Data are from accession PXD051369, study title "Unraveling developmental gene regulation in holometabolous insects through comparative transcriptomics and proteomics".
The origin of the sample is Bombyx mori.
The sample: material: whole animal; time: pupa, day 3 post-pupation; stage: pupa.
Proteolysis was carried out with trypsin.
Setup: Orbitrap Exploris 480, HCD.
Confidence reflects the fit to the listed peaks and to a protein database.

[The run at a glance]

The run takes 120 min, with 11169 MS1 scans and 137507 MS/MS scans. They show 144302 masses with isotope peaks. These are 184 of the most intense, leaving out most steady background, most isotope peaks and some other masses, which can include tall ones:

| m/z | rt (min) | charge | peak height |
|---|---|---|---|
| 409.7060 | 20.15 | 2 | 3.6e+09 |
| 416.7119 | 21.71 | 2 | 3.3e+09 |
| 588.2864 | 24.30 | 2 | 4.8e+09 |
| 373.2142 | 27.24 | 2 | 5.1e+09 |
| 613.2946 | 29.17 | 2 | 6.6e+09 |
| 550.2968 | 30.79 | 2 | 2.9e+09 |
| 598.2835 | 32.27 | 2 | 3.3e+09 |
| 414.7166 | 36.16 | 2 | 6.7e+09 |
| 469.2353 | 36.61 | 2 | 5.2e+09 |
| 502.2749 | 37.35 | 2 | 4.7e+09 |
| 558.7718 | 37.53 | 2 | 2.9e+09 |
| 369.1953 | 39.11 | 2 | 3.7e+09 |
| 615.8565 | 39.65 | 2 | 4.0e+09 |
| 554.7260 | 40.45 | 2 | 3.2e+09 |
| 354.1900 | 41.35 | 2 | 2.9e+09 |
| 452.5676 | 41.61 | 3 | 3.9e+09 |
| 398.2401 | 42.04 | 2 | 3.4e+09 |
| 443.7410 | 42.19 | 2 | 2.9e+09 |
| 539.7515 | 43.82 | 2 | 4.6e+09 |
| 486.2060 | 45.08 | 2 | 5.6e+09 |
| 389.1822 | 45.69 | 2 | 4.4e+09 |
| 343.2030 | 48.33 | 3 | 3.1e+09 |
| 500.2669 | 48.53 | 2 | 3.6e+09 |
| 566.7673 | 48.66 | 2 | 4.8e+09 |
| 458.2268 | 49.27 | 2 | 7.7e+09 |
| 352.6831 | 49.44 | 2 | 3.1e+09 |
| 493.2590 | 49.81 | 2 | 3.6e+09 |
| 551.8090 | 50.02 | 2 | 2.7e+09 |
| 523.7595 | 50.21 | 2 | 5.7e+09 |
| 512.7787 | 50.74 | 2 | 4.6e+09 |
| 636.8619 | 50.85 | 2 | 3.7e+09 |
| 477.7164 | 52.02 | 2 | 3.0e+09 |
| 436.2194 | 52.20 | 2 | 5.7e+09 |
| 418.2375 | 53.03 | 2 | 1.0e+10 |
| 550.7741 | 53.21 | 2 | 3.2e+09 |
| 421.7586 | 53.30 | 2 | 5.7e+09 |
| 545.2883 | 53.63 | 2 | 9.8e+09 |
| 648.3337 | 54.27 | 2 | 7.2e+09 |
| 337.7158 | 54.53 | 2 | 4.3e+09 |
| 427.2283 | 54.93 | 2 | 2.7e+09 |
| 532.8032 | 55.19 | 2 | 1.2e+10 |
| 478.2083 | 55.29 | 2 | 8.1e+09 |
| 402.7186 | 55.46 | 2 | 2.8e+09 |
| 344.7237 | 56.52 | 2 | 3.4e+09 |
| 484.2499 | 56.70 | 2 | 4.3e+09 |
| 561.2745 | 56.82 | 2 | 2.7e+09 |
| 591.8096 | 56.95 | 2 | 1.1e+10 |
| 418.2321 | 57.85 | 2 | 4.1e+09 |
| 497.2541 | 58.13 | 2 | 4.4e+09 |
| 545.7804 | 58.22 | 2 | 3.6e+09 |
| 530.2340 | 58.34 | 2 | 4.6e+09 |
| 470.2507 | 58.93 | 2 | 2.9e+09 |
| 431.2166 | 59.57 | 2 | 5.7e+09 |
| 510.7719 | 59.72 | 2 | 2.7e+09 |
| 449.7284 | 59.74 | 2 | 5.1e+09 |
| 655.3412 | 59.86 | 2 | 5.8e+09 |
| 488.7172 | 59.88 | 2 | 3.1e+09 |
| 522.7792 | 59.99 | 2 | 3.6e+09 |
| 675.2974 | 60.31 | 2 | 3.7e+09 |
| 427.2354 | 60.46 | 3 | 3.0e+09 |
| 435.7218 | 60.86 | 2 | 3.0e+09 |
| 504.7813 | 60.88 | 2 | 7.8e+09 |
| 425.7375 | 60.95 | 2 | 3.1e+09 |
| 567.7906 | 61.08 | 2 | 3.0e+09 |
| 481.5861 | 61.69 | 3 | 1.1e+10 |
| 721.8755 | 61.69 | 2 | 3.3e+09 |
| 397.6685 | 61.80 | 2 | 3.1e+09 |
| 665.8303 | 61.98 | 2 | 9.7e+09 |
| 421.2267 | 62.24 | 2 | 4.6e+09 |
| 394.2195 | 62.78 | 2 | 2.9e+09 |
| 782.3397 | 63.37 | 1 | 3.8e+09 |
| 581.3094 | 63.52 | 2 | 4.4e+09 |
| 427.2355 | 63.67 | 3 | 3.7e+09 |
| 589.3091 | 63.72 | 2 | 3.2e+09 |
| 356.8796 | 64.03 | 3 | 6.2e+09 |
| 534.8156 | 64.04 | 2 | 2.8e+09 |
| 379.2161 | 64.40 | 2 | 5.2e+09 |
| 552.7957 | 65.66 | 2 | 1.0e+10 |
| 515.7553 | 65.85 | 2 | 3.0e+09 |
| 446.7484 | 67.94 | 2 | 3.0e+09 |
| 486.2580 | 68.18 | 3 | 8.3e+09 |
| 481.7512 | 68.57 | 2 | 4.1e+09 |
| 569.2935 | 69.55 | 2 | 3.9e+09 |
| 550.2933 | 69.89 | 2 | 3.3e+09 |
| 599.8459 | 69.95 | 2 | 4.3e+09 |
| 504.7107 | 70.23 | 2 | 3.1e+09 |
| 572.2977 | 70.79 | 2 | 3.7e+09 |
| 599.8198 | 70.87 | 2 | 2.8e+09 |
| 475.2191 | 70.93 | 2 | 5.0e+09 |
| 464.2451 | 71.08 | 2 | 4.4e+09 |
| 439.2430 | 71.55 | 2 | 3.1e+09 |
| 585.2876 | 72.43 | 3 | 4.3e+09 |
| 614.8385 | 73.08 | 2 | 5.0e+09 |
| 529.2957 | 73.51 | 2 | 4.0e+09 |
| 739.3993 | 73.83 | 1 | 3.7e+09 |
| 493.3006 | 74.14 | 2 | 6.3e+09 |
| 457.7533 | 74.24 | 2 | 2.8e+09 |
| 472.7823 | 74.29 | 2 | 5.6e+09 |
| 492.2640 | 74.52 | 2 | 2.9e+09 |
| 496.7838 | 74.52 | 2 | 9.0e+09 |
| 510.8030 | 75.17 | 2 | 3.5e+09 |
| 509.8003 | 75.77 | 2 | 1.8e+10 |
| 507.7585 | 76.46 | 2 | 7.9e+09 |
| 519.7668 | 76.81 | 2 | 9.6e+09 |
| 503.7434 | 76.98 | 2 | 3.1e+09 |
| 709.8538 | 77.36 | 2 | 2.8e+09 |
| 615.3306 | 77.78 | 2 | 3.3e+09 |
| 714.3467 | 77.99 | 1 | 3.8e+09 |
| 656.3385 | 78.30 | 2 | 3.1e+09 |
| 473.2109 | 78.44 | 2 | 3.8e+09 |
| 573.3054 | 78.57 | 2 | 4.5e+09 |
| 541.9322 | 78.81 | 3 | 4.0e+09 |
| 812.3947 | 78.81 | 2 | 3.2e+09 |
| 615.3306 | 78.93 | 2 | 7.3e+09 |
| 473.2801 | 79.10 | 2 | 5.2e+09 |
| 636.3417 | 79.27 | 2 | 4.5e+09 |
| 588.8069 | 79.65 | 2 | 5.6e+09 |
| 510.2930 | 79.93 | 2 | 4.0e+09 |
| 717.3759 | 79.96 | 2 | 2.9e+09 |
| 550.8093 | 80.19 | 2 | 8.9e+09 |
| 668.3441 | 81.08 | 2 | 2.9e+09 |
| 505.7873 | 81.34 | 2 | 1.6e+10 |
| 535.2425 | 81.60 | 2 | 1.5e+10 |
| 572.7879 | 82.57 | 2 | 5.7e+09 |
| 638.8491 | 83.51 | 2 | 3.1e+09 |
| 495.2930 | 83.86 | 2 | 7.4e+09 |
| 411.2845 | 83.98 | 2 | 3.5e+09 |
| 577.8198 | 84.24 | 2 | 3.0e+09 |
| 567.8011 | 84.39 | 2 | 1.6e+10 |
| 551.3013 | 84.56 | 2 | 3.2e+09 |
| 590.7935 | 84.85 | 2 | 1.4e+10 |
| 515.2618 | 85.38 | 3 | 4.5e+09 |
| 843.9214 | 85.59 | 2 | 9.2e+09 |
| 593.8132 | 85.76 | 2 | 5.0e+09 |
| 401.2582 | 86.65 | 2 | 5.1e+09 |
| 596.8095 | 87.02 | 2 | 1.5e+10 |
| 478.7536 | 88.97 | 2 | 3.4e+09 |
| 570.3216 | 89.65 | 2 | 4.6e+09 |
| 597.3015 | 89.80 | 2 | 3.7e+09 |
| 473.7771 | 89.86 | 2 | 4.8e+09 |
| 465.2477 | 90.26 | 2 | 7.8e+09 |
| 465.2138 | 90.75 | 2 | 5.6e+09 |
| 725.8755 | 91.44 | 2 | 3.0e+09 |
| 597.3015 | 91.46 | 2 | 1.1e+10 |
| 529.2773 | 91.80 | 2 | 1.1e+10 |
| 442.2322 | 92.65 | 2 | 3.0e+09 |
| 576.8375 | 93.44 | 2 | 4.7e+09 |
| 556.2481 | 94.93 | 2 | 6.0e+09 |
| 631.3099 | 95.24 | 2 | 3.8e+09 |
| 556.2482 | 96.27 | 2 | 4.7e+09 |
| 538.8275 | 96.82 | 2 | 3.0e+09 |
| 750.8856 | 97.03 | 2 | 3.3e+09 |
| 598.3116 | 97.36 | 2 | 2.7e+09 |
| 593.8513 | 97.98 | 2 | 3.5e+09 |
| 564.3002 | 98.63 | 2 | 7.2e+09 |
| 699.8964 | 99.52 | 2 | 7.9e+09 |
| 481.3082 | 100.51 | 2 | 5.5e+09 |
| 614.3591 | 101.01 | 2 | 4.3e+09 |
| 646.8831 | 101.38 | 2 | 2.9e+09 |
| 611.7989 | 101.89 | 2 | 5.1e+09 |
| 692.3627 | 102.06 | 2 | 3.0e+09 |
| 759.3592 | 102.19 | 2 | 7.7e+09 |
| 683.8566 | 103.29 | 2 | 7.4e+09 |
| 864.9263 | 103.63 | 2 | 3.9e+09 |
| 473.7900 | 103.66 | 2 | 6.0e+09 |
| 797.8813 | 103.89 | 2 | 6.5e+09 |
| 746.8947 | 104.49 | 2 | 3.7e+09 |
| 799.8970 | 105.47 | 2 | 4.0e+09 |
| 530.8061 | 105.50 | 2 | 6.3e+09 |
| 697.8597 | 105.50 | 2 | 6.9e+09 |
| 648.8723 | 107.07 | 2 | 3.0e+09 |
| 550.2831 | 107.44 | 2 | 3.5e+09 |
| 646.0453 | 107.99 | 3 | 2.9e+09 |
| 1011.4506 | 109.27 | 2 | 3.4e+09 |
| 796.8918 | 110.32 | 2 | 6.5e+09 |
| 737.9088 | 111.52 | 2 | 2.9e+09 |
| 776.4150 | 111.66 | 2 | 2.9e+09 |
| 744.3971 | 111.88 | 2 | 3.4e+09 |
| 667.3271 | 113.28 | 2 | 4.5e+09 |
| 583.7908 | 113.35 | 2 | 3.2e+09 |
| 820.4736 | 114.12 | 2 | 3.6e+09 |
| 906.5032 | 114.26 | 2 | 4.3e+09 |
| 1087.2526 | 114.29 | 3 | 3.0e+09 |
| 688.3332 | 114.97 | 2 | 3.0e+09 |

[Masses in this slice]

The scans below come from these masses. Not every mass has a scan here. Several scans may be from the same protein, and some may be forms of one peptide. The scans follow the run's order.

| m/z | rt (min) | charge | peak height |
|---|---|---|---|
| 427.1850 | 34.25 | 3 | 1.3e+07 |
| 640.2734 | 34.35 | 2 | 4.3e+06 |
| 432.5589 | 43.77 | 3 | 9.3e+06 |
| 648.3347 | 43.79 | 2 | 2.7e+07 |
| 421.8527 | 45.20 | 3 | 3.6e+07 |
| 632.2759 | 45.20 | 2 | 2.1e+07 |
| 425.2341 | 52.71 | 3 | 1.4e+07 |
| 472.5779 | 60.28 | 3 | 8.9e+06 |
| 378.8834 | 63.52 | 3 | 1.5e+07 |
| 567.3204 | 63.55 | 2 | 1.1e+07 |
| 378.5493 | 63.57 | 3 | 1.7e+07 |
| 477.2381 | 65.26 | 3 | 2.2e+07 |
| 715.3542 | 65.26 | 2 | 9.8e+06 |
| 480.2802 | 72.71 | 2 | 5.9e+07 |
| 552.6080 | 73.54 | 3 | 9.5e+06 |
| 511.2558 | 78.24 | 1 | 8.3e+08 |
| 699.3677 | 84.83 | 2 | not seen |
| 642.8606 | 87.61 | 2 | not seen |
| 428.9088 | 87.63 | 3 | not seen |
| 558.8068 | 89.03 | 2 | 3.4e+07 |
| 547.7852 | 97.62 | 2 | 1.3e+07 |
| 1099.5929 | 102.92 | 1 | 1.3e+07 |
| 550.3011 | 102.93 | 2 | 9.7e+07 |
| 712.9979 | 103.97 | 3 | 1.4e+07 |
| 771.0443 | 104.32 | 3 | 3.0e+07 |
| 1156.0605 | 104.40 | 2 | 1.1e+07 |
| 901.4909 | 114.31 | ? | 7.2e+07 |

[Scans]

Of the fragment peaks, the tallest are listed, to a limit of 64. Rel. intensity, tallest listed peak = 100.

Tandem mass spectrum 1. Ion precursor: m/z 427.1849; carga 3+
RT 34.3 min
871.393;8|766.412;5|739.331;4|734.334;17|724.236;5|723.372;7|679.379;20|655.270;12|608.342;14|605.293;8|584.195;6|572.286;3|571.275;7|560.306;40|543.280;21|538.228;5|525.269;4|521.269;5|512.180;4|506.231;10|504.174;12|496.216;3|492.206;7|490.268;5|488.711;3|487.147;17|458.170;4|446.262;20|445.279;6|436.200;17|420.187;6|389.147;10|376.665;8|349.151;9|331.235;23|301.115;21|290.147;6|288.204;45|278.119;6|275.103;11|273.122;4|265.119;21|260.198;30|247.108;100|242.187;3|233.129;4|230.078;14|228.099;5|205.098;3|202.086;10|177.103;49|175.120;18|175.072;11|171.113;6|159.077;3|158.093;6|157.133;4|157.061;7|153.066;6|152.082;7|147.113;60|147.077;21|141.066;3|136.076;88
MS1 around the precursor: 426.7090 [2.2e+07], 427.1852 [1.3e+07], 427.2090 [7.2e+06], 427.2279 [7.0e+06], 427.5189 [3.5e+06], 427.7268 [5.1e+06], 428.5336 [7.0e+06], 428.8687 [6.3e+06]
Sequences that fit:
1) GFGM(ox)HEDSDLR (high, 99%)
Source protein: Beta-glucuronidase (A0A8R2QY71)
Peak labels: [(158.093, "y1-NH3"), (175.120, "y1"), (177.103, "a2"), (205.098, "b2"), (288.204, "y2"), (436.200, "y7^2"), (490.268, "y4"), (506.231, "y9-CH4SO^2"), (538.228, "y9^2"), (605.293, "y5"), (734.334, "y6"), (871.393, "y7")]
Probably mixed in: SSAYNALK (2+, m/z 427.23): y1 147.113, b2 175.072, y2 260.198, y3 331.235, y4 445.279, y5 608.342, y6 679.379, y7 766.412

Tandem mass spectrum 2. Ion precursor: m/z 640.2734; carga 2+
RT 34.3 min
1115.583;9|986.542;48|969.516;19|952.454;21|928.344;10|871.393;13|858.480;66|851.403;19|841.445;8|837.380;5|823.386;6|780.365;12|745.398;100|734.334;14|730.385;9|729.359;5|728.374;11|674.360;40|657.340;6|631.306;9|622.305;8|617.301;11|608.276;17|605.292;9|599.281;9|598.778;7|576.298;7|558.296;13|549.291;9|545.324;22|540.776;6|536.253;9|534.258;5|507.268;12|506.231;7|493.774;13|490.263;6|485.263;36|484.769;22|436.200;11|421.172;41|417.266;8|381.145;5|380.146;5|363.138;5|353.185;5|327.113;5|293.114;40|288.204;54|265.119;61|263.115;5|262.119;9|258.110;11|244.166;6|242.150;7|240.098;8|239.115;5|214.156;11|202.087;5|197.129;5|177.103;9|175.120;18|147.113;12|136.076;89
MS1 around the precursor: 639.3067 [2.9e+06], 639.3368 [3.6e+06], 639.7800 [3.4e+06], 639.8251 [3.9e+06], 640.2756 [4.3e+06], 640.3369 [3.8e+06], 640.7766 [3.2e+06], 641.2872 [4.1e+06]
The same neutral mass as scan 1, at another charge and at about the same time. Shared peaks include scan 1's y1, y2, y4, y5, y6, y7 and y7^2.
Sequences that fit:
1) GFGM(ox)HEDSDLR (fairly high, 90%)
Source protein: Beta-glucuronidase (A0A8R2QY71)
Peak labels: [(175.120, "y1"), (177.103, "a2"), (262.119, "b3"), (288.204, "y2"), (436.200, "y7^2"), (490.263, "y4"), (605.292, "y5"), (608.276, "prec-CH4SO^2"), (734.334, "y6"), (871.393, "y7"), (928.344, "b9-CH4SO")]

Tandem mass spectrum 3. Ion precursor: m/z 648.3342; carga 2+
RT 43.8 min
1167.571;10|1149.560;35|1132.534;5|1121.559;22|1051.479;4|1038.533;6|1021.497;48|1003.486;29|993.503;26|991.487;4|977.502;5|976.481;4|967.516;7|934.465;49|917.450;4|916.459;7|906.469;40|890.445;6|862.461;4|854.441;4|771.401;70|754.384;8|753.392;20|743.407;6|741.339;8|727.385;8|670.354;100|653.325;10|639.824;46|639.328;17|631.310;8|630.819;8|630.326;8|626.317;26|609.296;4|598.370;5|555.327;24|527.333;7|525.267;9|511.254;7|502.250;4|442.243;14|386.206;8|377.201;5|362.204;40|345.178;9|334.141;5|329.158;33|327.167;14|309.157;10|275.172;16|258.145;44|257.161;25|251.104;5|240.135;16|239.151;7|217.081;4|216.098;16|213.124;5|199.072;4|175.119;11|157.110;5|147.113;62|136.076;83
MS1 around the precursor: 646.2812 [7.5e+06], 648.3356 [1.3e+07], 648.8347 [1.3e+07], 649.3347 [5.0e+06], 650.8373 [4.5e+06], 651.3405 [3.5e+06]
Sequences that fit:
1) RGDIIDTYSQK (high, 99%)
Source protein: Beta-glucuronidase (A0A8R2QY71)
Peak labels: [(136.076, "imm Y"), (147.113, "y1"), (199.072, "DT-H2O internal"), (216.098, "SQ internal"), (217.081, "DT internal"), (251.104, "YS internal"), (257.161, "y2-H2O"), (258.145, "y2-NH3"), (275.172, "y2"), (327.167, "b6-NH3^2"), (329.158, "b3"), (345.178, "y3-NH3"), (362.204, "y3"), (377.201, "b7-H2O^2"), (386.206, "b7^2"), (442.243, "b4"), (502.250, "b9-H2O^2"), (511.254, "b9^2"), (525.267, "y4"), (527.333, "a5"), (555.327, "b5"), (609.296, "y5-NH3"), (626.317, "y5"), (639.328, "prec-H2O^2"), (639.824, "prec-NH3^2"), (653.325, "b6-NH3"), (670.354, "b6"), (741.339, "y6"), (743.407, "a7"), (753.392, "b7-H2O"), (771.401, "b7"), (906.469, "a8"), (916.459, "b8-H2O"), (934.465, "b8"), (967.516, "y8"), (993.503, "a9"), (1003.486, "b9-H2O"), (1021.497, "b9"), (1121.559, "y10-H2O"), (1132.534, "b10-NH3"), (1149.560, "b10")]

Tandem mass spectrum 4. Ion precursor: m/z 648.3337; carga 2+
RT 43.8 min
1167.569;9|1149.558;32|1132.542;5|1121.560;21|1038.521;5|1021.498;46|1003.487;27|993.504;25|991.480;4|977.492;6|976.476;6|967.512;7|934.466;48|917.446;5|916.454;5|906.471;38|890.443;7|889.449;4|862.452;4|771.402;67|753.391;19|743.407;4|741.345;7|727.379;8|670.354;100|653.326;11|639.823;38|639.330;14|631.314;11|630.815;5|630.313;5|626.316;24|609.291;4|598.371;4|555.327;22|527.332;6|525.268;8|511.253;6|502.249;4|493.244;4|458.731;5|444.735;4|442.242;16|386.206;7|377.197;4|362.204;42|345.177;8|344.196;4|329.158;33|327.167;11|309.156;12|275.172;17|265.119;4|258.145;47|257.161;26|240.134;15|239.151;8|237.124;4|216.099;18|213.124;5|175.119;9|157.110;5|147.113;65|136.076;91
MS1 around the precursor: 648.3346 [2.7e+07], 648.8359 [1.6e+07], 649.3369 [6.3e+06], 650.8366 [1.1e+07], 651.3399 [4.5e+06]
Same precursor as scan 3 and at about the same time. The peaks in common include scan 3's b10, y1, y2, y3, y4, y5, y6 and y8.
Sequences that fit:
1) RGDIIDTYSQK (high, 99%)
Source protein: Beta-glucuronidase (A0A8R2QY71)
Peak labels: [(136.076, "imm Y"), (147.113, "y1"), (216.099, "SQ internal"), (237.124, "TY-CO internal"), (257.161, "y2-H2O"), (258.145, "y2-NH3"), (265.119, "TY internal"), (275.172, "y2"), (327.167, "b6-NH3^2"), (329.158, "b3"), (344.196, "y3-H2O"), (345.177, "y3-NH3"), (362.204, "y3"), (377.197, "b7-H2O^2"), (386.206, "b7^2"), (442.242, "b4"), (458.731, "b8-H2O^2"), (502.249, "b9-H2O^2"), (511.253, "b9^2"), (525.268, "y4"), (527.332, "a5"), (555.327, "b5"), (609.291, "y5-NH3"), (626.316, "y5"), (639.330, "prec-H2O^2"), (639.823, "prec-NH3^2"), (653.326, "b6-NH3"), (670.354, "b6"), (741.345, "y6"), (743.407, "a7"), (753.391, "b7-H2O"), (771.402, "b7"), (906.471, "a8"), (916.454, "b8-H2O"), (917.446, "b8-NH3"), (934.466, "b8"), (967.512, "y8"), (993.504, "a9"), (1003.487, "b9-H2O"), (1021.498, "b9"), (1121.560, "y10-H2O"), (1149.558, "b10")]

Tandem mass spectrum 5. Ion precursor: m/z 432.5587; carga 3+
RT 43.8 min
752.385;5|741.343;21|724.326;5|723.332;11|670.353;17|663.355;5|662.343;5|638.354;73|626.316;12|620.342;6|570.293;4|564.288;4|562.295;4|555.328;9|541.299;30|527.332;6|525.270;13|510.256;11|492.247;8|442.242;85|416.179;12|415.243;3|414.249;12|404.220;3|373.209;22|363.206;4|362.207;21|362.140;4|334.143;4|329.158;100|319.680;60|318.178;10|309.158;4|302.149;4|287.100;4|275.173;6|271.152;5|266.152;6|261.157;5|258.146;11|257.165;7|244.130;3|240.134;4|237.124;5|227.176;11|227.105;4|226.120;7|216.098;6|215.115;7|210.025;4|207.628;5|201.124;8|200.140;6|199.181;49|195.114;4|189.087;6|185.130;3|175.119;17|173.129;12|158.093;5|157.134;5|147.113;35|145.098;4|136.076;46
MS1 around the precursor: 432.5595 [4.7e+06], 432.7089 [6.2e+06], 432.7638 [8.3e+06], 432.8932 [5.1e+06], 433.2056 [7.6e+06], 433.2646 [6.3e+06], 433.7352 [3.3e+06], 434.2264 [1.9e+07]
Same neutral mass as scan 3, at another charge and at about the same time. Recurring here: that scan's b5, b6, y1, y2, y3, y4, y5 and y6.
Sequences that fit:
1) RGDIIDTYSQK (high, 99%)
Source protein: Beta-glucuronidase (A0A8R2QY71)
Peak labels: [(136.076, "imm Y"), (147.113, "y1"), (199.181, "II-CO internal"), (216.098, "SQ internal"), (227.176, "II internal"), (258.146, "y2-NH3"), (275.173, "y2"), (329.158, "b3"), (362.207, "y3"), (414.249, "a4"), (442.242, "b4"), (525.270, "y4"), (527.332, "a5"), (555.328, "b5"), (626.316, "y5"), (670.353, "b6"), (723.332, "y6-H2O"), (724.326, "y6-NH3"), (741.343, "y6")]

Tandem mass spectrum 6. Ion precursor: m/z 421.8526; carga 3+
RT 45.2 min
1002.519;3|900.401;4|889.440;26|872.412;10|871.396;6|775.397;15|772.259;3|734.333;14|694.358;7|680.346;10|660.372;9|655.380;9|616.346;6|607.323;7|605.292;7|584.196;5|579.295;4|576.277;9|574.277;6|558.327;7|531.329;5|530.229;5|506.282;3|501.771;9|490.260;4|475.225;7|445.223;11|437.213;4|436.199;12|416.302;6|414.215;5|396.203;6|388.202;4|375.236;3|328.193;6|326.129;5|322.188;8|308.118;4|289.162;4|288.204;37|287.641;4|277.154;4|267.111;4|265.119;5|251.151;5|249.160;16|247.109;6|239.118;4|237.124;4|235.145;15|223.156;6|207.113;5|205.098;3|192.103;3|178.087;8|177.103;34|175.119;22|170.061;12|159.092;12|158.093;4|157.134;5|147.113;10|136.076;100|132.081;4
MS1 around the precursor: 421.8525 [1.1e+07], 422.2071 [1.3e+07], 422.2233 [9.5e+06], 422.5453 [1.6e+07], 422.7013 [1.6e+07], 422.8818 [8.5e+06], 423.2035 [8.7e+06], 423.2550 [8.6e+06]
Compared with scan 2, this peptide measures about 16.00 Da lighter. Shared peaks include scan 2's y1, y2, y4, y5, y6, y7 and y7^2.
Sequences that fit:
1) GFGMHEDSDLR (high, 99%)
Source protein: Beta-glucuronidase (A0A8R2QY71)
Peak labels: [(158.093, "y1-NH3"), (175.119, "y1"), (177.103, "a2"), (205.098, "b2"), (237.124, "y4-NH3^2"), (288.204, "y2"), (326.129, "GMH internal"), (436.199, "y7^2"), (490.260, "y4"), (530.229, "y9^2"), (605.292, "y5"), (734.333, "y6"), (871.396, "y7")]
Probably mixed in: VYLNDEDKLR (3+, m/z 422.22): y3 416.302, y4 531.329, y5 660.372, y6 775.397, y7 889.440, y8 1002.519

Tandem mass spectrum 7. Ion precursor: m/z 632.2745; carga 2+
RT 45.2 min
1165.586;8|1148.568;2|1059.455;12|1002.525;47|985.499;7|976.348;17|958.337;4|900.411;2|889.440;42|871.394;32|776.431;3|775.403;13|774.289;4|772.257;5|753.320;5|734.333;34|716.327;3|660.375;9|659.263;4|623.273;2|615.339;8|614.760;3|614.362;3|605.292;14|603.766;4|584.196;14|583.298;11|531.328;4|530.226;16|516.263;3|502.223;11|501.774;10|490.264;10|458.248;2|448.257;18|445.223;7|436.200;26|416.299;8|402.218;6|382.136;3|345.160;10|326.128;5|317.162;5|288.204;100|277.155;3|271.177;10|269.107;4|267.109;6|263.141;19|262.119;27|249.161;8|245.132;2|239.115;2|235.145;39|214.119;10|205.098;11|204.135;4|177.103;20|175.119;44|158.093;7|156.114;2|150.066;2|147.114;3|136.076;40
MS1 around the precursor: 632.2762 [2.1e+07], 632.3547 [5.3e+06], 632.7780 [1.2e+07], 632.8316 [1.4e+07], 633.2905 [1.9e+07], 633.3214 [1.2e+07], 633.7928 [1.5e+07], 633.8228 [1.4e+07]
The same neutral mass as scan 6, at another charge and at about the same time. The peaks in common include scan 6's b2, y1, y2, y4, y5, y6, y7 and y7^2.
Sequences that fit:
1) GFGMHEDSDLR (high, 99%)
Source protein: Beta-glucuronidase (A0A8R2QY71)
Peak labels: [(158.093, "y1-NH3"), (175.119, "y1"), (177.103, "a2"), (205.098, "b2"), (239.115, "HE-CO internal"), (262.119, "b3"), (267.109, "HE internal"), (269.107, "MH internal"), (271.177, "y2-NH3"), (288.204, "y2"), (326.128, "GMH internal"), (382.136, "HED internal"), (436.200, "y7^2"), (490.264, "y4"), (603.766, "y10^2"), (605.292, "y5"), (623.273, "prec-H2O^2"), (659.263, "b6"), (716.327, "y6-H2O"), (734.333, "y6"), (774.289, "b7"), (871.394, "y7"), (958.337, "b9-H2O"), (976.348, "b9"), (1059.455, "y9")]
Probably mixed in: VYLNDEDKLR (2+, m/z 632.83): b2 263.141, y3 416.299, y4 531.328, y7 889.440, y8 1002.525, y9 1165.586

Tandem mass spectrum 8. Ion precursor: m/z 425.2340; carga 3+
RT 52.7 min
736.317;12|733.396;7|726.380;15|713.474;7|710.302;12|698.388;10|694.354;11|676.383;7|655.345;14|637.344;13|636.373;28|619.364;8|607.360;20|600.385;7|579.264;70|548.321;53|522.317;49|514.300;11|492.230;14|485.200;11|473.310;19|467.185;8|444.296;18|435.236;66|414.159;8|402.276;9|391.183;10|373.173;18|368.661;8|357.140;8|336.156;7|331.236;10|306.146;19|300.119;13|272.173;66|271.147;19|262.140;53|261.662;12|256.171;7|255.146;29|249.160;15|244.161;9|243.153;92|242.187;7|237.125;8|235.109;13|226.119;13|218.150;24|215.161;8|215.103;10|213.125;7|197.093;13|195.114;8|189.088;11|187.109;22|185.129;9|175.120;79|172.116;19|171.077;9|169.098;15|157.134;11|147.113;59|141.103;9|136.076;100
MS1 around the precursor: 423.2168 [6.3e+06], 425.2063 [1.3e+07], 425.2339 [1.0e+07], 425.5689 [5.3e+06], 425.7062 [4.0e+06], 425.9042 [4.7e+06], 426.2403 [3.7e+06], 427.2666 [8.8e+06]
Sequences that fit:
1) KLPSN(deam)GGALYPR (fairly high, 90%)
Source protein: Beta-glucuronidase (A0A8R2QY71)
Peak labels: [(136.076, "imm Y"), (175.120, "y1"), (242.187, "b2"), (255.146, "y2-NH3"), (272.173, "y2"), (300.119, "PSN(deam) internal"), (357.140, "PSN(deam)G internal"), (435.236, "y3"), (485.200, "PSN(deam)GGA internal"), (548.321, "y4"), (619.364, "y5"), (655.345, "b7"), (676.383, "y6"), (698.388, "a8"), (726.380, "b8"), (733.396, "y7")]

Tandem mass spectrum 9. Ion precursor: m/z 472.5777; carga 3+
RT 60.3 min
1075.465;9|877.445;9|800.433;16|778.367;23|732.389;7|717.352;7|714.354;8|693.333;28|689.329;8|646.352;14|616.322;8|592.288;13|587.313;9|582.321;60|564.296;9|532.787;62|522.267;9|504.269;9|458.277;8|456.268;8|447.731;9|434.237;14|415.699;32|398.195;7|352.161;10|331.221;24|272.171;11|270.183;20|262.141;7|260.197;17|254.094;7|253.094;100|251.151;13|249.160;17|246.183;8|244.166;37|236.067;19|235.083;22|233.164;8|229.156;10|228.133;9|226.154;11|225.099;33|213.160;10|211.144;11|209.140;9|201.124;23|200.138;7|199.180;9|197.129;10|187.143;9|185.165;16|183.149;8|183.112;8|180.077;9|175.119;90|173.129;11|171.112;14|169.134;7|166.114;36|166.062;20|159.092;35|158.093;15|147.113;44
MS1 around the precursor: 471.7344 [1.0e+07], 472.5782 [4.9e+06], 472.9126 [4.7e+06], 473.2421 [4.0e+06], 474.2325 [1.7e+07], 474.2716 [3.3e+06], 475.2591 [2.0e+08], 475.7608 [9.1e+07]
Sequences that fit:
1) DHVGLVWYDRR (high, 99%)
Source protein: Beta-glucuronidase (A0A8R2QY71)
Peak labels: [(158.093, "y1-NH3"), (159.092, "imm W"), (166.114, "y2^2"), (171.112, "GL internal"), (175.119, "y1"), (185.165, "LV-CO internal"), (213.160, "LV internal"), (225.099, "a2"), (235.083, "b2-H2O"), (253.094, "b2"), (270.183, "VGL internal"), (331.221, "y2"), (352.161, "b3"), (398.195, "y5^2"), (434.237, "y10^3"), (447.731, "y6^2"), (522.267, "b5"), (532.787, "y8^2"), (582.321, "y9^2"), (592.288, "y4-NH3"), (778.367, "y5-NH3")]

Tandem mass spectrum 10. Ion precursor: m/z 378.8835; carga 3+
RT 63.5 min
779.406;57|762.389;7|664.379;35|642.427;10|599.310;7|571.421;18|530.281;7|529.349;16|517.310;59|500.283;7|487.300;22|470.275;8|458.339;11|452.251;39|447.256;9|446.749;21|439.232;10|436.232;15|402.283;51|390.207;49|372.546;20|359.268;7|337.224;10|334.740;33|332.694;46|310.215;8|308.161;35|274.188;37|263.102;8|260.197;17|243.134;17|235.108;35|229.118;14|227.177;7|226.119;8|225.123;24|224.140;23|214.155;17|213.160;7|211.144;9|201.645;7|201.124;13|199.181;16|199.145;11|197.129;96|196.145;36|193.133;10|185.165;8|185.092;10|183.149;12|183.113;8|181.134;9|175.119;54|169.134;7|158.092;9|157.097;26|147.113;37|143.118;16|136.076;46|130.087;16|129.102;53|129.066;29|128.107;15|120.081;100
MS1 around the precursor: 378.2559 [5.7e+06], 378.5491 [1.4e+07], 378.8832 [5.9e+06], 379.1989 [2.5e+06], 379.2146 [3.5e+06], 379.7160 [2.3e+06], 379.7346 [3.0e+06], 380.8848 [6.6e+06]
Sequences that fit:
1) QIIDFDKVR selected as M+1 (high, 99%)
Source protein: Beta-glucuronidase (A0A8R2QY71)
Peak labels: [(120.081, "imm F"), (158.092, "y1-NH3"), (175.119, "y1"), (193.133, "y3-NH3^2"), (199.181, "II-CO internal"), (201.124, "ID-CO internal"), (201.645, "y3^2"), (214.155, "a2"), (224.140, "b2-H2O"), (225.123, "b2-NH3"), (227.177, "II internal"), (229.118, "ID internal"), (235.108, "DF-CO internal"), (263.102, "DF internal"), (274.188, "y2"), (332.694, "y5^2"), (337.224, "b3-H2O"), (372.546, "prec-H2O^3"), (390.207, "y6^2"), (402.283, "y3"), (446.749, "y7^2"), (452.251, "b4-H2O"), (500.283, "y4-NH3"), (517.310, "y4"), (664.379, "y5"), (779.406, "y6")]

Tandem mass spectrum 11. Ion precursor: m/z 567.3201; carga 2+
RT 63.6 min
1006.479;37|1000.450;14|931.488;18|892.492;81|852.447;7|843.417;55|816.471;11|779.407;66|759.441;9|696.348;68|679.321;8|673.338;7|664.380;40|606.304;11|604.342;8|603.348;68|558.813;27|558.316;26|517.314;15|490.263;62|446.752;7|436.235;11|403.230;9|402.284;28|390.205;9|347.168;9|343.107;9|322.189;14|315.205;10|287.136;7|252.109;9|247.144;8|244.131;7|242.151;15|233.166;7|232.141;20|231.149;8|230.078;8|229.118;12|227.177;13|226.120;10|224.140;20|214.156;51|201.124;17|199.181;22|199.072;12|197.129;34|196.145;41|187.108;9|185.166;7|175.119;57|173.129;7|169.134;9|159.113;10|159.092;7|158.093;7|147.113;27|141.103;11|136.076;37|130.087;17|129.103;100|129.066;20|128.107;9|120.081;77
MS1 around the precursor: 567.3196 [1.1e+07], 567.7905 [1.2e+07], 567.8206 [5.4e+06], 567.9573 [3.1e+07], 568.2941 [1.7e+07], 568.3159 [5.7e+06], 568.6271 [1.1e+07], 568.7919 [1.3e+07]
Sequences that fit:
1) QIIDFDKVR (high, 99%)
Source protein: Beta-glucuronidase (A0A8R2QY71)
Peak labels: [(120.081, "imm F"), (158.093, "y1-NH3"), (175.119, "y1"), (214.156, "a2"), (224.140, "b2-H2O"), (242.151, "b2"), (390.205, "y6^2"), (402.284, "y3"), (446.752, "y7^2"), (517.314, "y4"), (558.316, "prec-H2O^2"), (558.813, "prec-NH3^2"), (664.380, "y5"), (779.407, "y6"), (892.492, "y7")]

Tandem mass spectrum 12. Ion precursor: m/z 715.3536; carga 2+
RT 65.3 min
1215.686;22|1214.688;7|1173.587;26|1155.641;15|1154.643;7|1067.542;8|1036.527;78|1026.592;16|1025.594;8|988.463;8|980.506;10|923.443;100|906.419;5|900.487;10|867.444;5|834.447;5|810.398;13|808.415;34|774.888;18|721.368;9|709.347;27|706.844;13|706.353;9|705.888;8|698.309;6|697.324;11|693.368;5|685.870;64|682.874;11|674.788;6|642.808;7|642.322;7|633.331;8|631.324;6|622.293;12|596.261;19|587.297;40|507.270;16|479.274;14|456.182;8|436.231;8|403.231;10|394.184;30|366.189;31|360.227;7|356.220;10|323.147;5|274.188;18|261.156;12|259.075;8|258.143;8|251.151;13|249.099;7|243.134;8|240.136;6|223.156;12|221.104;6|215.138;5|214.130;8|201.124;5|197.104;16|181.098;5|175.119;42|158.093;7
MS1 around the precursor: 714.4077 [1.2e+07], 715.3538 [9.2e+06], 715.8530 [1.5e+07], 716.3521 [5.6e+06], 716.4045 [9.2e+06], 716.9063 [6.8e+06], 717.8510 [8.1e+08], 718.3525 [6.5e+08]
Sequences that fit:
1) AGQHLDVIC(cam)FNR (high, 99%)
Source protein: Beta-glucuronidase (A0A8R2QY71)
Peak labels: [(158.093, "y1-NH3"), (175.119, "y1"), (223.156, "HL-CO internal"), (251.151, "HL internal"), (323.147, "GQH internal"), (366.189, "a4"), (394.184, "b4"), (436.231, "y3"), (479.274, "a5"), (507.270, "b5"), (587.297, "y9^2"), (596.261, "y4"), (622.293, "b6"), (642.322, "y10-H2O^2"), (642.808, "y10-NH3^2"), (693.368, "a7"), (706.353, "prec-H2O^2"), (706.844, "prec-NH3^2"), (709.347, "y5"), (721.368, "b7"), (808.415, "y6"), (834.447, "b8"), (906.419, "y7-NH3"), (923.443, "y7"), (1036.527, "y8"), (1173.587, "y9")]

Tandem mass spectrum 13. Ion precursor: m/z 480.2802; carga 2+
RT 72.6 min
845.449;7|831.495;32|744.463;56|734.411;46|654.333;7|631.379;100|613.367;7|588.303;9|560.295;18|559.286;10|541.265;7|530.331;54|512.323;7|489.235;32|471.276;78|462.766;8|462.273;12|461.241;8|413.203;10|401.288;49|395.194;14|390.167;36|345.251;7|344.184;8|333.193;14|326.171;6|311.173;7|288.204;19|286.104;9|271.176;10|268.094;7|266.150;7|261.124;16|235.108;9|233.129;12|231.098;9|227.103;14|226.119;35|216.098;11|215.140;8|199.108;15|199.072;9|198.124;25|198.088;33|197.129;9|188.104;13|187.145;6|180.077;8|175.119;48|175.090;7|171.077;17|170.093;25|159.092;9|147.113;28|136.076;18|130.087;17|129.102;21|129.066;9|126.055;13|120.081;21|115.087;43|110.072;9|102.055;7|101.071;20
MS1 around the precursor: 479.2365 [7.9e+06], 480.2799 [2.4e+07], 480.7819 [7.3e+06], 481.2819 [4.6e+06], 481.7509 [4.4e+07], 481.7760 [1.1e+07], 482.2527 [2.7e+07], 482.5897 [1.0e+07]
Sequences that fit:
1) QSLTELIR (high, 99%)
Source protein: Beta-glucuronidase (A0A8R2QY71)
Peak labels: [(101.071, "a1"), (102.055, "imm E"), (175.119, "y1"), (187.145, "LT-CO internal"), (188.104, "a2"), (197.129, "LT-H2O internal"), (198.088, "b2-H2O"), (199.072, "b2-NH3"), (215.140, "LT internal"), (216.098, "b2"), (231.098, "TE internal"), (271.176, "y2-NH3"), (288.204, "y2"), (311.173, "b3-H2O"), (326.171, "LTE-H2O internal"), (344.184, "LTE internal"), (401.288, "y3"), (413.203, "b4-NH3"), (471.276, "prec-H2O^2"), (512.323, "y4-H2O"), (530.331, "y4"), (541.265, "b5-H2O"), (613.367, "y5-H2O"), (631.379, "y5"), (744.463, "y6"), (831.495, "y7")]

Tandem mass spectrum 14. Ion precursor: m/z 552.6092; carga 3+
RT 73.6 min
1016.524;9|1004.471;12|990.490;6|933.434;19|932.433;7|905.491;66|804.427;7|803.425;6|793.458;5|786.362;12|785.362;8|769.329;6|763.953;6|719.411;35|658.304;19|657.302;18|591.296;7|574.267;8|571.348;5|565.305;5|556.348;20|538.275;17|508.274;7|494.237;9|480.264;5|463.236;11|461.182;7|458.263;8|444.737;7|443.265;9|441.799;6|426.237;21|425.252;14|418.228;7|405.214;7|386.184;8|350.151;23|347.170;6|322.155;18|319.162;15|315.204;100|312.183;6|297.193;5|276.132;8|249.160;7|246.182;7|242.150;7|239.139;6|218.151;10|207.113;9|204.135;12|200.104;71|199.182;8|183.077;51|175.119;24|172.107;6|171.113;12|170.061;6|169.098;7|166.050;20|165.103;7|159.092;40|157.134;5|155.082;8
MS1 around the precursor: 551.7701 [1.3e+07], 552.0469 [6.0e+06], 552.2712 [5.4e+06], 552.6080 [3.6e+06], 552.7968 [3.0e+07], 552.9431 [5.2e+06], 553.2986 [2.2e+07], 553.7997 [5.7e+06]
Sequences that fit:
1) FSSVHYAAEVFVN(deam)GK (very low, 35%)
Source protein: Beta-glucuronidase (A0A8R2QY71), if the peptide is right
Peak labels: [(204.135, "y2"), (207.113, "a2"), (319.162, "y3"), (418.228, "y4"), (565.305, "y5")]

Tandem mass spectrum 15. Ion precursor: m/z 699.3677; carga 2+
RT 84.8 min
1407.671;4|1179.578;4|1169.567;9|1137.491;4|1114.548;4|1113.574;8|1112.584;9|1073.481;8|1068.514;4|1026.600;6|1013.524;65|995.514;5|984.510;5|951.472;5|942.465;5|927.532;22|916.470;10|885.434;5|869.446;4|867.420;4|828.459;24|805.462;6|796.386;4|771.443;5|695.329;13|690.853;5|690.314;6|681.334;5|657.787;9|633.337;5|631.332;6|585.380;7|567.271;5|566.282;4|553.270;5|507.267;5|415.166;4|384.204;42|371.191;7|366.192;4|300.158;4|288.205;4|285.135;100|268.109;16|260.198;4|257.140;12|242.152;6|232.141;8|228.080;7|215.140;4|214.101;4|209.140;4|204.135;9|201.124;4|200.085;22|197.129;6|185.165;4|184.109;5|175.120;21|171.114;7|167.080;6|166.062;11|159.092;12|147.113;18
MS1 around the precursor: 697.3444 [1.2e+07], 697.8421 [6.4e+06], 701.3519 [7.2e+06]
Sequences that fit:
1) FHVPPWWQTAK selected as M+1 (high, 99%)
Source protein: Beta-glucuronidase (A0A8R2QY71)
Peak labels: [(147.113, "y1"), (159.092, "imm W"), (197.129, "VP internal"), (201.124, "y2-NH3"), (257.140, "a2"), (285.135, "b2"), (366.192, "b3-H2O"), (384.204, "b3"), (507.267, "y8^2"), (567.271, "PPWW internal"), (633.337, "y5"), (695.329, "PPWWQ internal"), (916.470, "y7"), (995.514, "y8-H2O"), (1013.524, "y8"), (1112.584, "y9"), (1179.578, "b9")]

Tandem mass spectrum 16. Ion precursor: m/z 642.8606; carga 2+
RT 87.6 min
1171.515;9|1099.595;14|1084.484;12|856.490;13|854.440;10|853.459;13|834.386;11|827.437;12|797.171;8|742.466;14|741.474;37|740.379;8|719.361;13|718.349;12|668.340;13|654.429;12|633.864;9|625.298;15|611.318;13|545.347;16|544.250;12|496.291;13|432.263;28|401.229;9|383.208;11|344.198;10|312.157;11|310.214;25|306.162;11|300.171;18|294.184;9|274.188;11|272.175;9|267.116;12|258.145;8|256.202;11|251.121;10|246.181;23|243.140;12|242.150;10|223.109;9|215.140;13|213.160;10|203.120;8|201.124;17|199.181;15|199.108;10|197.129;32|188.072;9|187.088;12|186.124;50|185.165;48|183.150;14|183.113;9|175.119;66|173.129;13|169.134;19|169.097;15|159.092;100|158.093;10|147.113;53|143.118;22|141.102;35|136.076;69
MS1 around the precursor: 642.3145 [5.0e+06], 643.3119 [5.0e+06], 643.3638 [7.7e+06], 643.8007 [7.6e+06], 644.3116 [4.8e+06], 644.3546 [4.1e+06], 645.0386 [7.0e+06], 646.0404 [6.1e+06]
Sequences that fit:
1) GKGWDPVLWVK (high, 99%)
Source protein: Beta-glucuronidase (A0A8R2QY71)
Peak labels: [(147.113, "y1"), (159.092, "imm W"), (169.097, "b2-NH3"), (186.124, "b2"), (246.181, "y2"), (310.214, "PVL internal"), (312.157, "b6-H2O^2"), (432.263, "y3"), (496.291, "PVLW internal"), (544.250, "b5"), (545.347, "y4"), (633.864, "prec-H2O^2"), (740.379, "b7"), (741.474, "y6"), (853.459, "b8"), (856.490, "y7"), (1099.595, "y9")]

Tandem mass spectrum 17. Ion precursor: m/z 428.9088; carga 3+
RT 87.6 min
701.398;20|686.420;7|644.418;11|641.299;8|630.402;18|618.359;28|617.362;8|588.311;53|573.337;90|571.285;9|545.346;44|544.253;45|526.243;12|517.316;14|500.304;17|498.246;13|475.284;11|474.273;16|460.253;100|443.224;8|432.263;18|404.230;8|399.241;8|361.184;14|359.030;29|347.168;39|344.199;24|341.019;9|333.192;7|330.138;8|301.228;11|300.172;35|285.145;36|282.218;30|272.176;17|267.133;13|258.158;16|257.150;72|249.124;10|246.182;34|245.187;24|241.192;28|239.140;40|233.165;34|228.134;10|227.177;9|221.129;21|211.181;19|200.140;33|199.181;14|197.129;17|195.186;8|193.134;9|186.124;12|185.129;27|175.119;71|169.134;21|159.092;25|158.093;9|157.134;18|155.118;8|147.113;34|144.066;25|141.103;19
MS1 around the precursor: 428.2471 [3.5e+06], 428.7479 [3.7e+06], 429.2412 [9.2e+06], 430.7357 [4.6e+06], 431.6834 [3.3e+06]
Same neutral mass as scan 16, in a different charge state and at about the same time. The peaks in common include that scan's b2, b5, y1, y2, y3 and y4.
Sequences that fit:
1) GKGWDPVLWVK (high, 99%)
Source protein: Beta-glucuronidase (A0A8R2QY71)
Peak labels: [(147.113, "y1"), (159.092, "imm W"), (186.124, "b2"), (246.182, "y2"), (432.263, "y3"), (526.243, "b5-H2O"), (544.253, "b5"), (545.346, "y4"), (644.418, "y5")]

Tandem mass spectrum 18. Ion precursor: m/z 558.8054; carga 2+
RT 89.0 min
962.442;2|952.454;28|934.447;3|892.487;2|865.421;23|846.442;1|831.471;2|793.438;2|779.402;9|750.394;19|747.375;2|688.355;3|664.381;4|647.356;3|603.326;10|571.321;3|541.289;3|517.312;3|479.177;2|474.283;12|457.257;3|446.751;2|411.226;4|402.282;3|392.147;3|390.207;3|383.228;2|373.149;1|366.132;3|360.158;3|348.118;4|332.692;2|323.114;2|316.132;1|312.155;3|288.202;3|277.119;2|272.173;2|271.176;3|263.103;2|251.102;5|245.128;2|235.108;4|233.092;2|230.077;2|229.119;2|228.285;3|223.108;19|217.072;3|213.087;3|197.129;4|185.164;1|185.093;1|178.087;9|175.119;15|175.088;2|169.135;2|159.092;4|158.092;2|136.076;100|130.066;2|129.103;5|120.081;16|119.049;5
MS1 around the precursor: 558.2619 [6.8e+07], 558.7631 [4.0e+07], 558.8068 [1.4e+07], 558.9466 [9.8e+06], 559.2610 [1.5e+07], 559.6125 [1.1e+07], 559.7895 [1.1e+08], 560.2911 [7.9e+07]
Compared with scan 11, this peptide measures about 17.03 Da lighter. Recurring here: that scan's y1, y3, y4, y5, y6, y6^2, y7 and y7^2.
Sequences that fit:
1) (pyro)-QIIDFDKVR (high, 99%)
Source protein: Beta-glucuronidase (A0A8R2QY71)
Peak labels: [(120.081, "imm F"), (158.092, "y1-NH3"), (175.119, "y1"), (197.129, "a2"), (332.692, "y5^2"), (390.207, "y6^2"), (402.282, "y3"), (446.751, "y7^2"), (517.312, "y4"), (647.356, "y5-NH3"), (664.381, "y5"), (779.402, "y6"), (892.487, "y7")]
Probably mixed in: YSDFEWLR (2+, m/z 558.26): b2 251.102, y2 288.202, b3 366.132, y3 474.283, y4 603.326, y5 750.394, y6 865.421, y7 952.454

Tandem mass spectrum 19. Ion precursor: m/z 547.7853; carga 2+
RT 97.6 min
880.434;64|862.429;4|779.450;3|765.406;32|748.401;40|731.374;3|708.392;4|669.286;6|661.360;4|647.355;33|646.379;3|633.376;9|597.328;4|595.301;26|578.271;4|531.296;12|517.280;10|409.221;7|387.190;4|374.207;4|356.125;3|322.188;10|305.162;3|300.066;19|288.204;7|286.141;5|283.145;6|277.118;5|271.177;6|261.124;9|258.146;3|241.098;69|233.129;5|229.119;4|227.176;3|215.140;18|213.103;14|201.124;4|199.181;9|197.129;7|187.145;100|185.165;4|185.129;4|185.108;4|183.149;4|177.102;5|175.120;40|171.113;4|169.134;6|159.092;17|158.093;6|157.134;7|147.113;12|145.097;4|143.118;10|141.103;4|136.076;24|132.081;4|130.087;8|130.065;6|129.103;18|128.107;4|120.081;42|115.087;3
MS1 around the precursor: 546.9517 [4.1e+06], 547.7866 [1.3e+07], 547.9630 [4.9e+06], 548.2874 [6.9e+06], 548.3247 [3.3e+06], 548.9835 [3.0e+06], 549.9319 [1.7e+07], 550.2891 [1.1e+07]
Sequences that fit:
1) TLDGIWSFR (high, 99%)
Source protein: Beta-glucuronidase (A0A8R2QY71)
Peak labels: [(120.081, "imm F"), (143.118, "GI-CO internal"), (158.093, "y1-NH3"), (159.092, "imm W"), (171.113, "GI internal"), (175.120, "y1"), (187.145, "a2"), (197.129, "b2-H2O"), (201.124, "LD-CO internal"), (215.140, "b2"), (229.119, "LD internal"), (286.141, "LDG internal"), (305.162, "y2-NH3"), (322.188, "y2"), (387.190, "b4"), (409.221, "y3"), (578.271, "y4-NH3"), (595.301, "y4"), (708.392, "y5"), (765.406, "y6"), (862.429, "y7-H2O"), (880.434, "y7")]

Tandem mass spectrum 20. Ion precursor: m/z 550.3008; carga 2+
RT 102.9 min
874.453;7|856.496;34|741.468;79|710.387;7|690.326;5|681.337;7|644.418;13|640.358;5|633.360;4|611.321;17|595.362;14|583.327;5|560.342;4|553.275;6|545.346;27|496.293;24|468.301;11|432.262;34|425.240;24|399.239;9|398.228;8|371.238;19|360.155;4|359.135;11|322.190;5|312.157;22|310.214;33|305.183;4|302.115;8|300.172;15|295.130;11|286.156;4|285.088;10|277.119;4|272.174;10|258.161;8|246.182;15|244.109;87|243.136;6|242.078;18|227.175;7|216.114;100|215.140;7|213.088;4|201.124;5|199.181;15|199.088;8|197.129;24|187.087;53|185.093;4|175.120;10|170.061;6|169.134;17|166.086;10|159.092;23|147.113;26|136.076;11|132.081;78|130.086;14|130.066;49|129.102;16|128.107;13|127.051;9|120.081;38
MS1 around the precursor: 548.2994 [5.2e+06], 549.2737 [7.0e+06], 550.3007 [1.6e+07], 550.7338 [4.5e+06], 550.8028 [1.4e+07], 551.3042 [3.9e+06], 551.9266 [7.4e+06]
Against scan 17, the neutral mass is about 185.12 Da lighter. Shared peaks include that scan's y1, y2, y3, y4 and y5. Moved by the same mass: scan 17's b5 to 359.135 (b3 here).
Sequences that fit:
1) GWDPVLWVK (high, 99%)
Source protein: Beta-glucuronidase (A0A8R2QY71)
Peak labels: [(129.102, "y1-H2O"), (130.086, "y1-NH3"), (147.113, "y1"), (159.092, "imm W"), (169.134, "PV-CO internal"), (185.093, "DP-CO internal"), (197.129, "PV internal"), (213.088, "DP internal"), (216.114, "a2"), (244.109, "b2"), (246.182, "y2"), (258.161, "WV-CO internal"), (286.156, "WV internal"), (300.172, "LW internal"), (302.115, "WD internal"), (310.214, "PVL internal"), (312.157, "DPV internal"), (359.135, "b3"), (371.238, "y6^2"), (399.239, "VLW internal"), (425.240, "DPVL internal"), (432.262, "y3"), (496.293, "PVLW internal"), (545.346, "y4"), (595.362, "PVLWV internal"), (644.418, "y5"), (741.468, "y6"), (856.496, "y7")]

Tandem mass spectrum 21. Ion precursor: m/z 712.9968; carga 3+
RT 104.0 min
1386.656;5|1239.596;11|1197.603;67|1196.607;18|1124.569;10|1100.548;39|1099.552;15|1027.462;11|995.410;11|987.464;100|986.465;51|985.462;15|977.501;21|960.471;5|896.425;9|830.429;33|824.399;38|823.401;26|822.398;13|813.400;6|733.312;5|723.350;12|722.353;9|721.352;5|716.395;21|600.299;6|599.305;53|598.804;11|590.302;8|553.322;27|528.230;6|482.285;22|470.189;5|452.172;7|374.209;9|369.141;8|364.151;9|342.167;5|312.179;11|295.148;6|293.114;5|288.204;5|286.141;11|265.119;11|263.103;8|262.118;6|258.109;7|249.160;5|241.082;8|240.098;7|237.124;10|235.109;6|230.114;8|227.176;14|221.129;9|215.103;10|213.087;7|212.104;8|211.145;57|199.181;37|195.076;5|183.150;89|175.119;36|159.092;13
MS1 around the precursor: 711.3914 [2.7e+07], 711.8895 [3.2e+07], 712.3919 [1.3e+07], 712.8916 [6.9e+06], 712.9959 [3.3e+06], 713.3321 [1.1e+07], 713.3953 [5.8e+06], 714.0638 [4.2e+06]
Sequences that fit:
1) QEQTYTFDFFNYAGIHR (high, 99%)
Source protein: Beta-glucuronidase (A0A8R2QY71)
Peak labels: [(175.119, "y1"), (230.114, "a2"), (240.098, "b2-H2O"), (241.082, "b2-NH3"), (258.109, "b2"), (312.179, "y2"), (364.151, "TFD internal"), (369.141, "b3-NH3"), (470.189, "b4-NH3"), (482.285, "y4"), (553.322, "y5"), (733.312, "b6-H2O"), (813.400, "y7-NH3"), (830.429, "y7"), (960.471, "y8-NH3"), (977.501, "y8"), (995.410, "b8-H2O"), (1124.569, "y9"), (1239.596, "y10"), (1386.656, "y11")]

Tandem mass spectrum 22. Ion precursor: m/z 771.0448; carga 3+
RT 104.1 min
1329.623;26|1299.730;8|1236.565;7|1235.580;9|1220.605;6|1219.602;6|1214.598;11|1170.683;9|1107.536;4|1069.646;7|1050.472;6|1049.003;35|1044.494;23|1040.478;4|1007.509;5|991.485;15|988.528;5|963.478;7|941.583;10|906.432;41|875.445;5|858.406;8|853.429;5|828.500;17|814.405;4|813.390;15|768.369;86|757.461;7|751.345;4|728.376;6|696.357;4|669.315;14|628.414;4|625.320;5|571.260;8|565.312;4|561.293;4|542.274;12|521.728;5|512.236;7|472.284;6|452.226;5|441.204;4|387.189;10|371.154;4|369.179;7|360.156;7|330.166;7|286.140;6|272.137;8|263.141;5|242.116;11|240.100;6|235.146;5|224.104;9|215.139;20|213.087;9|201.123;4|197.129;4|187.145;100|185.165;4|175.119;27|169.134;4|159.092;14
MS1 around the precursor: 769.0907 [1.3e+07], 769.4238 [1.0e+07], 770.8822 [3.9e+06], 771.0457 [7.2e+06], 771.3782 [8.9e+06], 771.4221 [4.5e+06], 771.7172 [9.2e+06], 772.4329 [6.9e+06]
Against scan 19, the neutral mass is about 1216.56 Da heavier. The peaks in common include that scan's b2, b4 and y1.
Sequences that fit:
1) TLDGIWSFRPSPADPEFGYR (fairly high, 90%)
Source protein: Beta-glucuronidase (A0A8R2QY71)
Peak labels: [(159.092, "imm W"), (175.119, "y1"), (187.145, "a2"), (197.129, "b2-H2O"), (213.087, "DP internal"), (215.139, "b2"), (286.140, "LDG internal"), (330.166, "b3"), (369.179, "b4-H2O"), (371.154, "SPAD internal"), (387.189, "b4"), (542.274, "y4"), (751.345, "y6-NH3"), (768.369, "y6"), (813.390, "y14^2"), (906.432, "y15^2"), (991.485, "y17^2"), (1040.478, "y18-NH3^2"), (1049.003, "y18^2"), (1235.580, "y11")]

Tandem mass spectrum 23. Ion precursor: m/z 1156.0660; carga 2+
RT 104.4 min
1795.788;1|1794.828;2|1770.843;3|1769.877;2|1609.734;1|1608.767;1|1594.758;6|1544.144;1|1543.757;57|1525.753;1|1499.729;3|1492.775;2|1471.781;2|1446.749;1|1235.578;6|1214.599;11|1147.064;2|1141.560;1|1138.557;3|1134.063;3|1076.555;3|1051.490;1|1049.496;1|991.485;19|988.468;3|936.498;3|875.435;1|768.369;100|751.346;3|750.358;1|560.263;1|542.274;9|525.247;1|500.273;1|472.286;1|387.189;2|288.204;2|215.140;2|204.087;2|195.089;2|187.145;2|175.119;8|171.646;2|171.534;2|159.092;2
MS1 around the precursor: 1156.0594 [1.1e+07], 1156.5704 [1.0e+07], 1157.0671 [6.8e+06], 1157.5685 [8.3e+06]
The same neutral mass as scan 22, in a different charge state and at about the same time. Shared peaks include scan 22's b2, b4, y1, y4, y6, y11 and y17^2.
Sequences that fit:
1) TLDGIWSFRPSPADPEFGYR (fairly high, 90%)
Source protein: Beta-glucuronidase (A0A8R2QY71)
Peak labels: [(159.092, "imm W"), (175.119, "y1"), (187.145, "a2"), (215.140, "b2"), (387.189, "b4"), (500.273, "b5"), (525.247, "y4-NH3"), (542.274, "y4"), (750.358, "y6-H2O"), (751.346, "y6-NH3"), (768.369, "y6"), (991.485, "y17^2"), (1051.490, "y9"), (1076.555, "b9"), (1147.064, "prec-H2O^2"), (1235.578, "y11"), (1525.753, "b14-H2O"), (1543.757, "b14"), (1794.828, "y15-NH3")]

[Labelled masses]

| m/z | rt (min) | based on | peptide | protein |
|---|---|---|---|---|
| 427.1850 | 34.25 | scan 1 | GFGM(ox)HEDSDLR | Beta-glucuronidase (A0A8R2QY71) |
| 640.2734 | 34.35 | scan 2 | GFGM(ox)HEDSDLR | Beta-glucuronidase (A0A8R2QY71) |
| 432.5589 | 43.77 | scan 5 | RGDIIDTYSQK | Beta-glucuronidase (A0A8R2QY71) |
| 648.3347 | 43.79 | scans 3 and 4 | RGDIIDTYSQK | Beta-glucuronidase (A0A8R2QY71) |
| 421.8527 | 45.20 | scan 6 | GFGMHEDSDLR | Beta-glucuronidase (A0A8R2QY71) |
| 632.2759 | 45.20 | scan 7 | GFGMHEDSDLR | Beta-glucuronidase (A0A8R2QY71) |
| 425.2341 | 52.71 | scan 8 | KLPSN(deam)GGALYPR | Beta-glucuronidase (A0A8R2QY71) |
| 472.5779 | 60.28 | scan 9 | DHVGLVWYDRR | Beta-glucuronidase (A0A8R2QY71) |
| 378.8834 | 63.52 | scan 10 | QIIDFDKVR selected as M+1 | Beta-glucuronidase (A0A8R2QY71) |
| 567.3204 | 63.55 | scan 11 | QIIDFDKVR | Beta-glucuronidase (A0A8R2QY71) |
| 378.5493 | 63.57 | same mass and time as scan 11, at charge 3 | QIIDFDKVR | Beta-glucuronidase (A0A8R2QY71) |
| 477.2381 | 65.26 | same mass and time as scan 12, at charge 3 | AGQHLDVIC(cam)FNR | Beta-glucuronidase (A0A8R2QY71) |
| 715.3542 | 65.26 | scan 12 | AGQHLDVIC(cam)FNR | Beta-glucuronidase (A0A8R2QY71) |
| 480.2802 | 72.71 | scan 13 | QSLTELIR | Beta-glucuronidase (A0A8R2QY71) |
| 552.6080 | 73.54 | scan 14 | FSSVHYAAEVFVN(deam)GK (only a guess) | Beta-glucuronidase (A0A8R2QY71), if the peptide is right |
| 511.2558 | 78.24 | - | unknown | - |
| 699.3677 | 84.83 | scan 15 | FHVPPWWQTAK selected as M+1 | Beta-glucuronidase (A0A8R2QY71) |
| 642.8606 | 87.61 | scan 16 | GKGWDPVLWVK | Beta-glucuronidase (A0A8R2QY71) |
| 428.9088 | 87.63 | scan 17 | GKGWDPVLWVK | Beta-glucuronidase (A0A8R2QY71) |
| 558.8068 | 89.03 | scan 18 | (pyro)-QIIDFDKVR | Beta-glucuronidase (A0A8R2QY71) |
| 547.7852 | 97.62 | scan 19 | TLDGIWSFR | Beta-glucuronidase (A0A8R2QY71) |
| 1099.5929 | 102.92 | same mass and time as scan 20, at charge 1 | GWDPVLWVK | Beta-glucuronidase (A0A8R2QY71) |
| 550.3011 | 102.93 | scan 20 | GWDPVLWVK | Beta-glucuronidase (A0A8R2QY71) |
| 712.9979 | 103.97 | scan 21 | QEQTYTFDFFNYAGIHR | Beta-glucuronidase (A0A8R2QY71) |
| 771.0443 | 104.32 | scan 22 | TLDGIWSFRPSPADPEFGYR | Beta-glucuronidase (A0A8R2QY71) |
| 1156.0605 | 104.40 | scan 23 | TLDGIWSFRPSPADPEFGYR | Beta-glucuronidase (A0A8R2QY71) |
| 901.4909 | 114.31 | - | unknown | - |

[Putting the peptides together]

- Scans 1, 2, 3, 4, 5, 6, 7, 8, 9, 10, 11, 12, 13, 15, 16, 17, 18, 19, 20, 21, 22 and 23: 13 peptides of Beta-glucuronidase (A0A8R2QY71). These scans cover residues 62-73, 82-101, 135-156, 225-250, 347-357, 381-402, 459-466 and 523-534 of its 688 residues. Scan 14 may belong here too.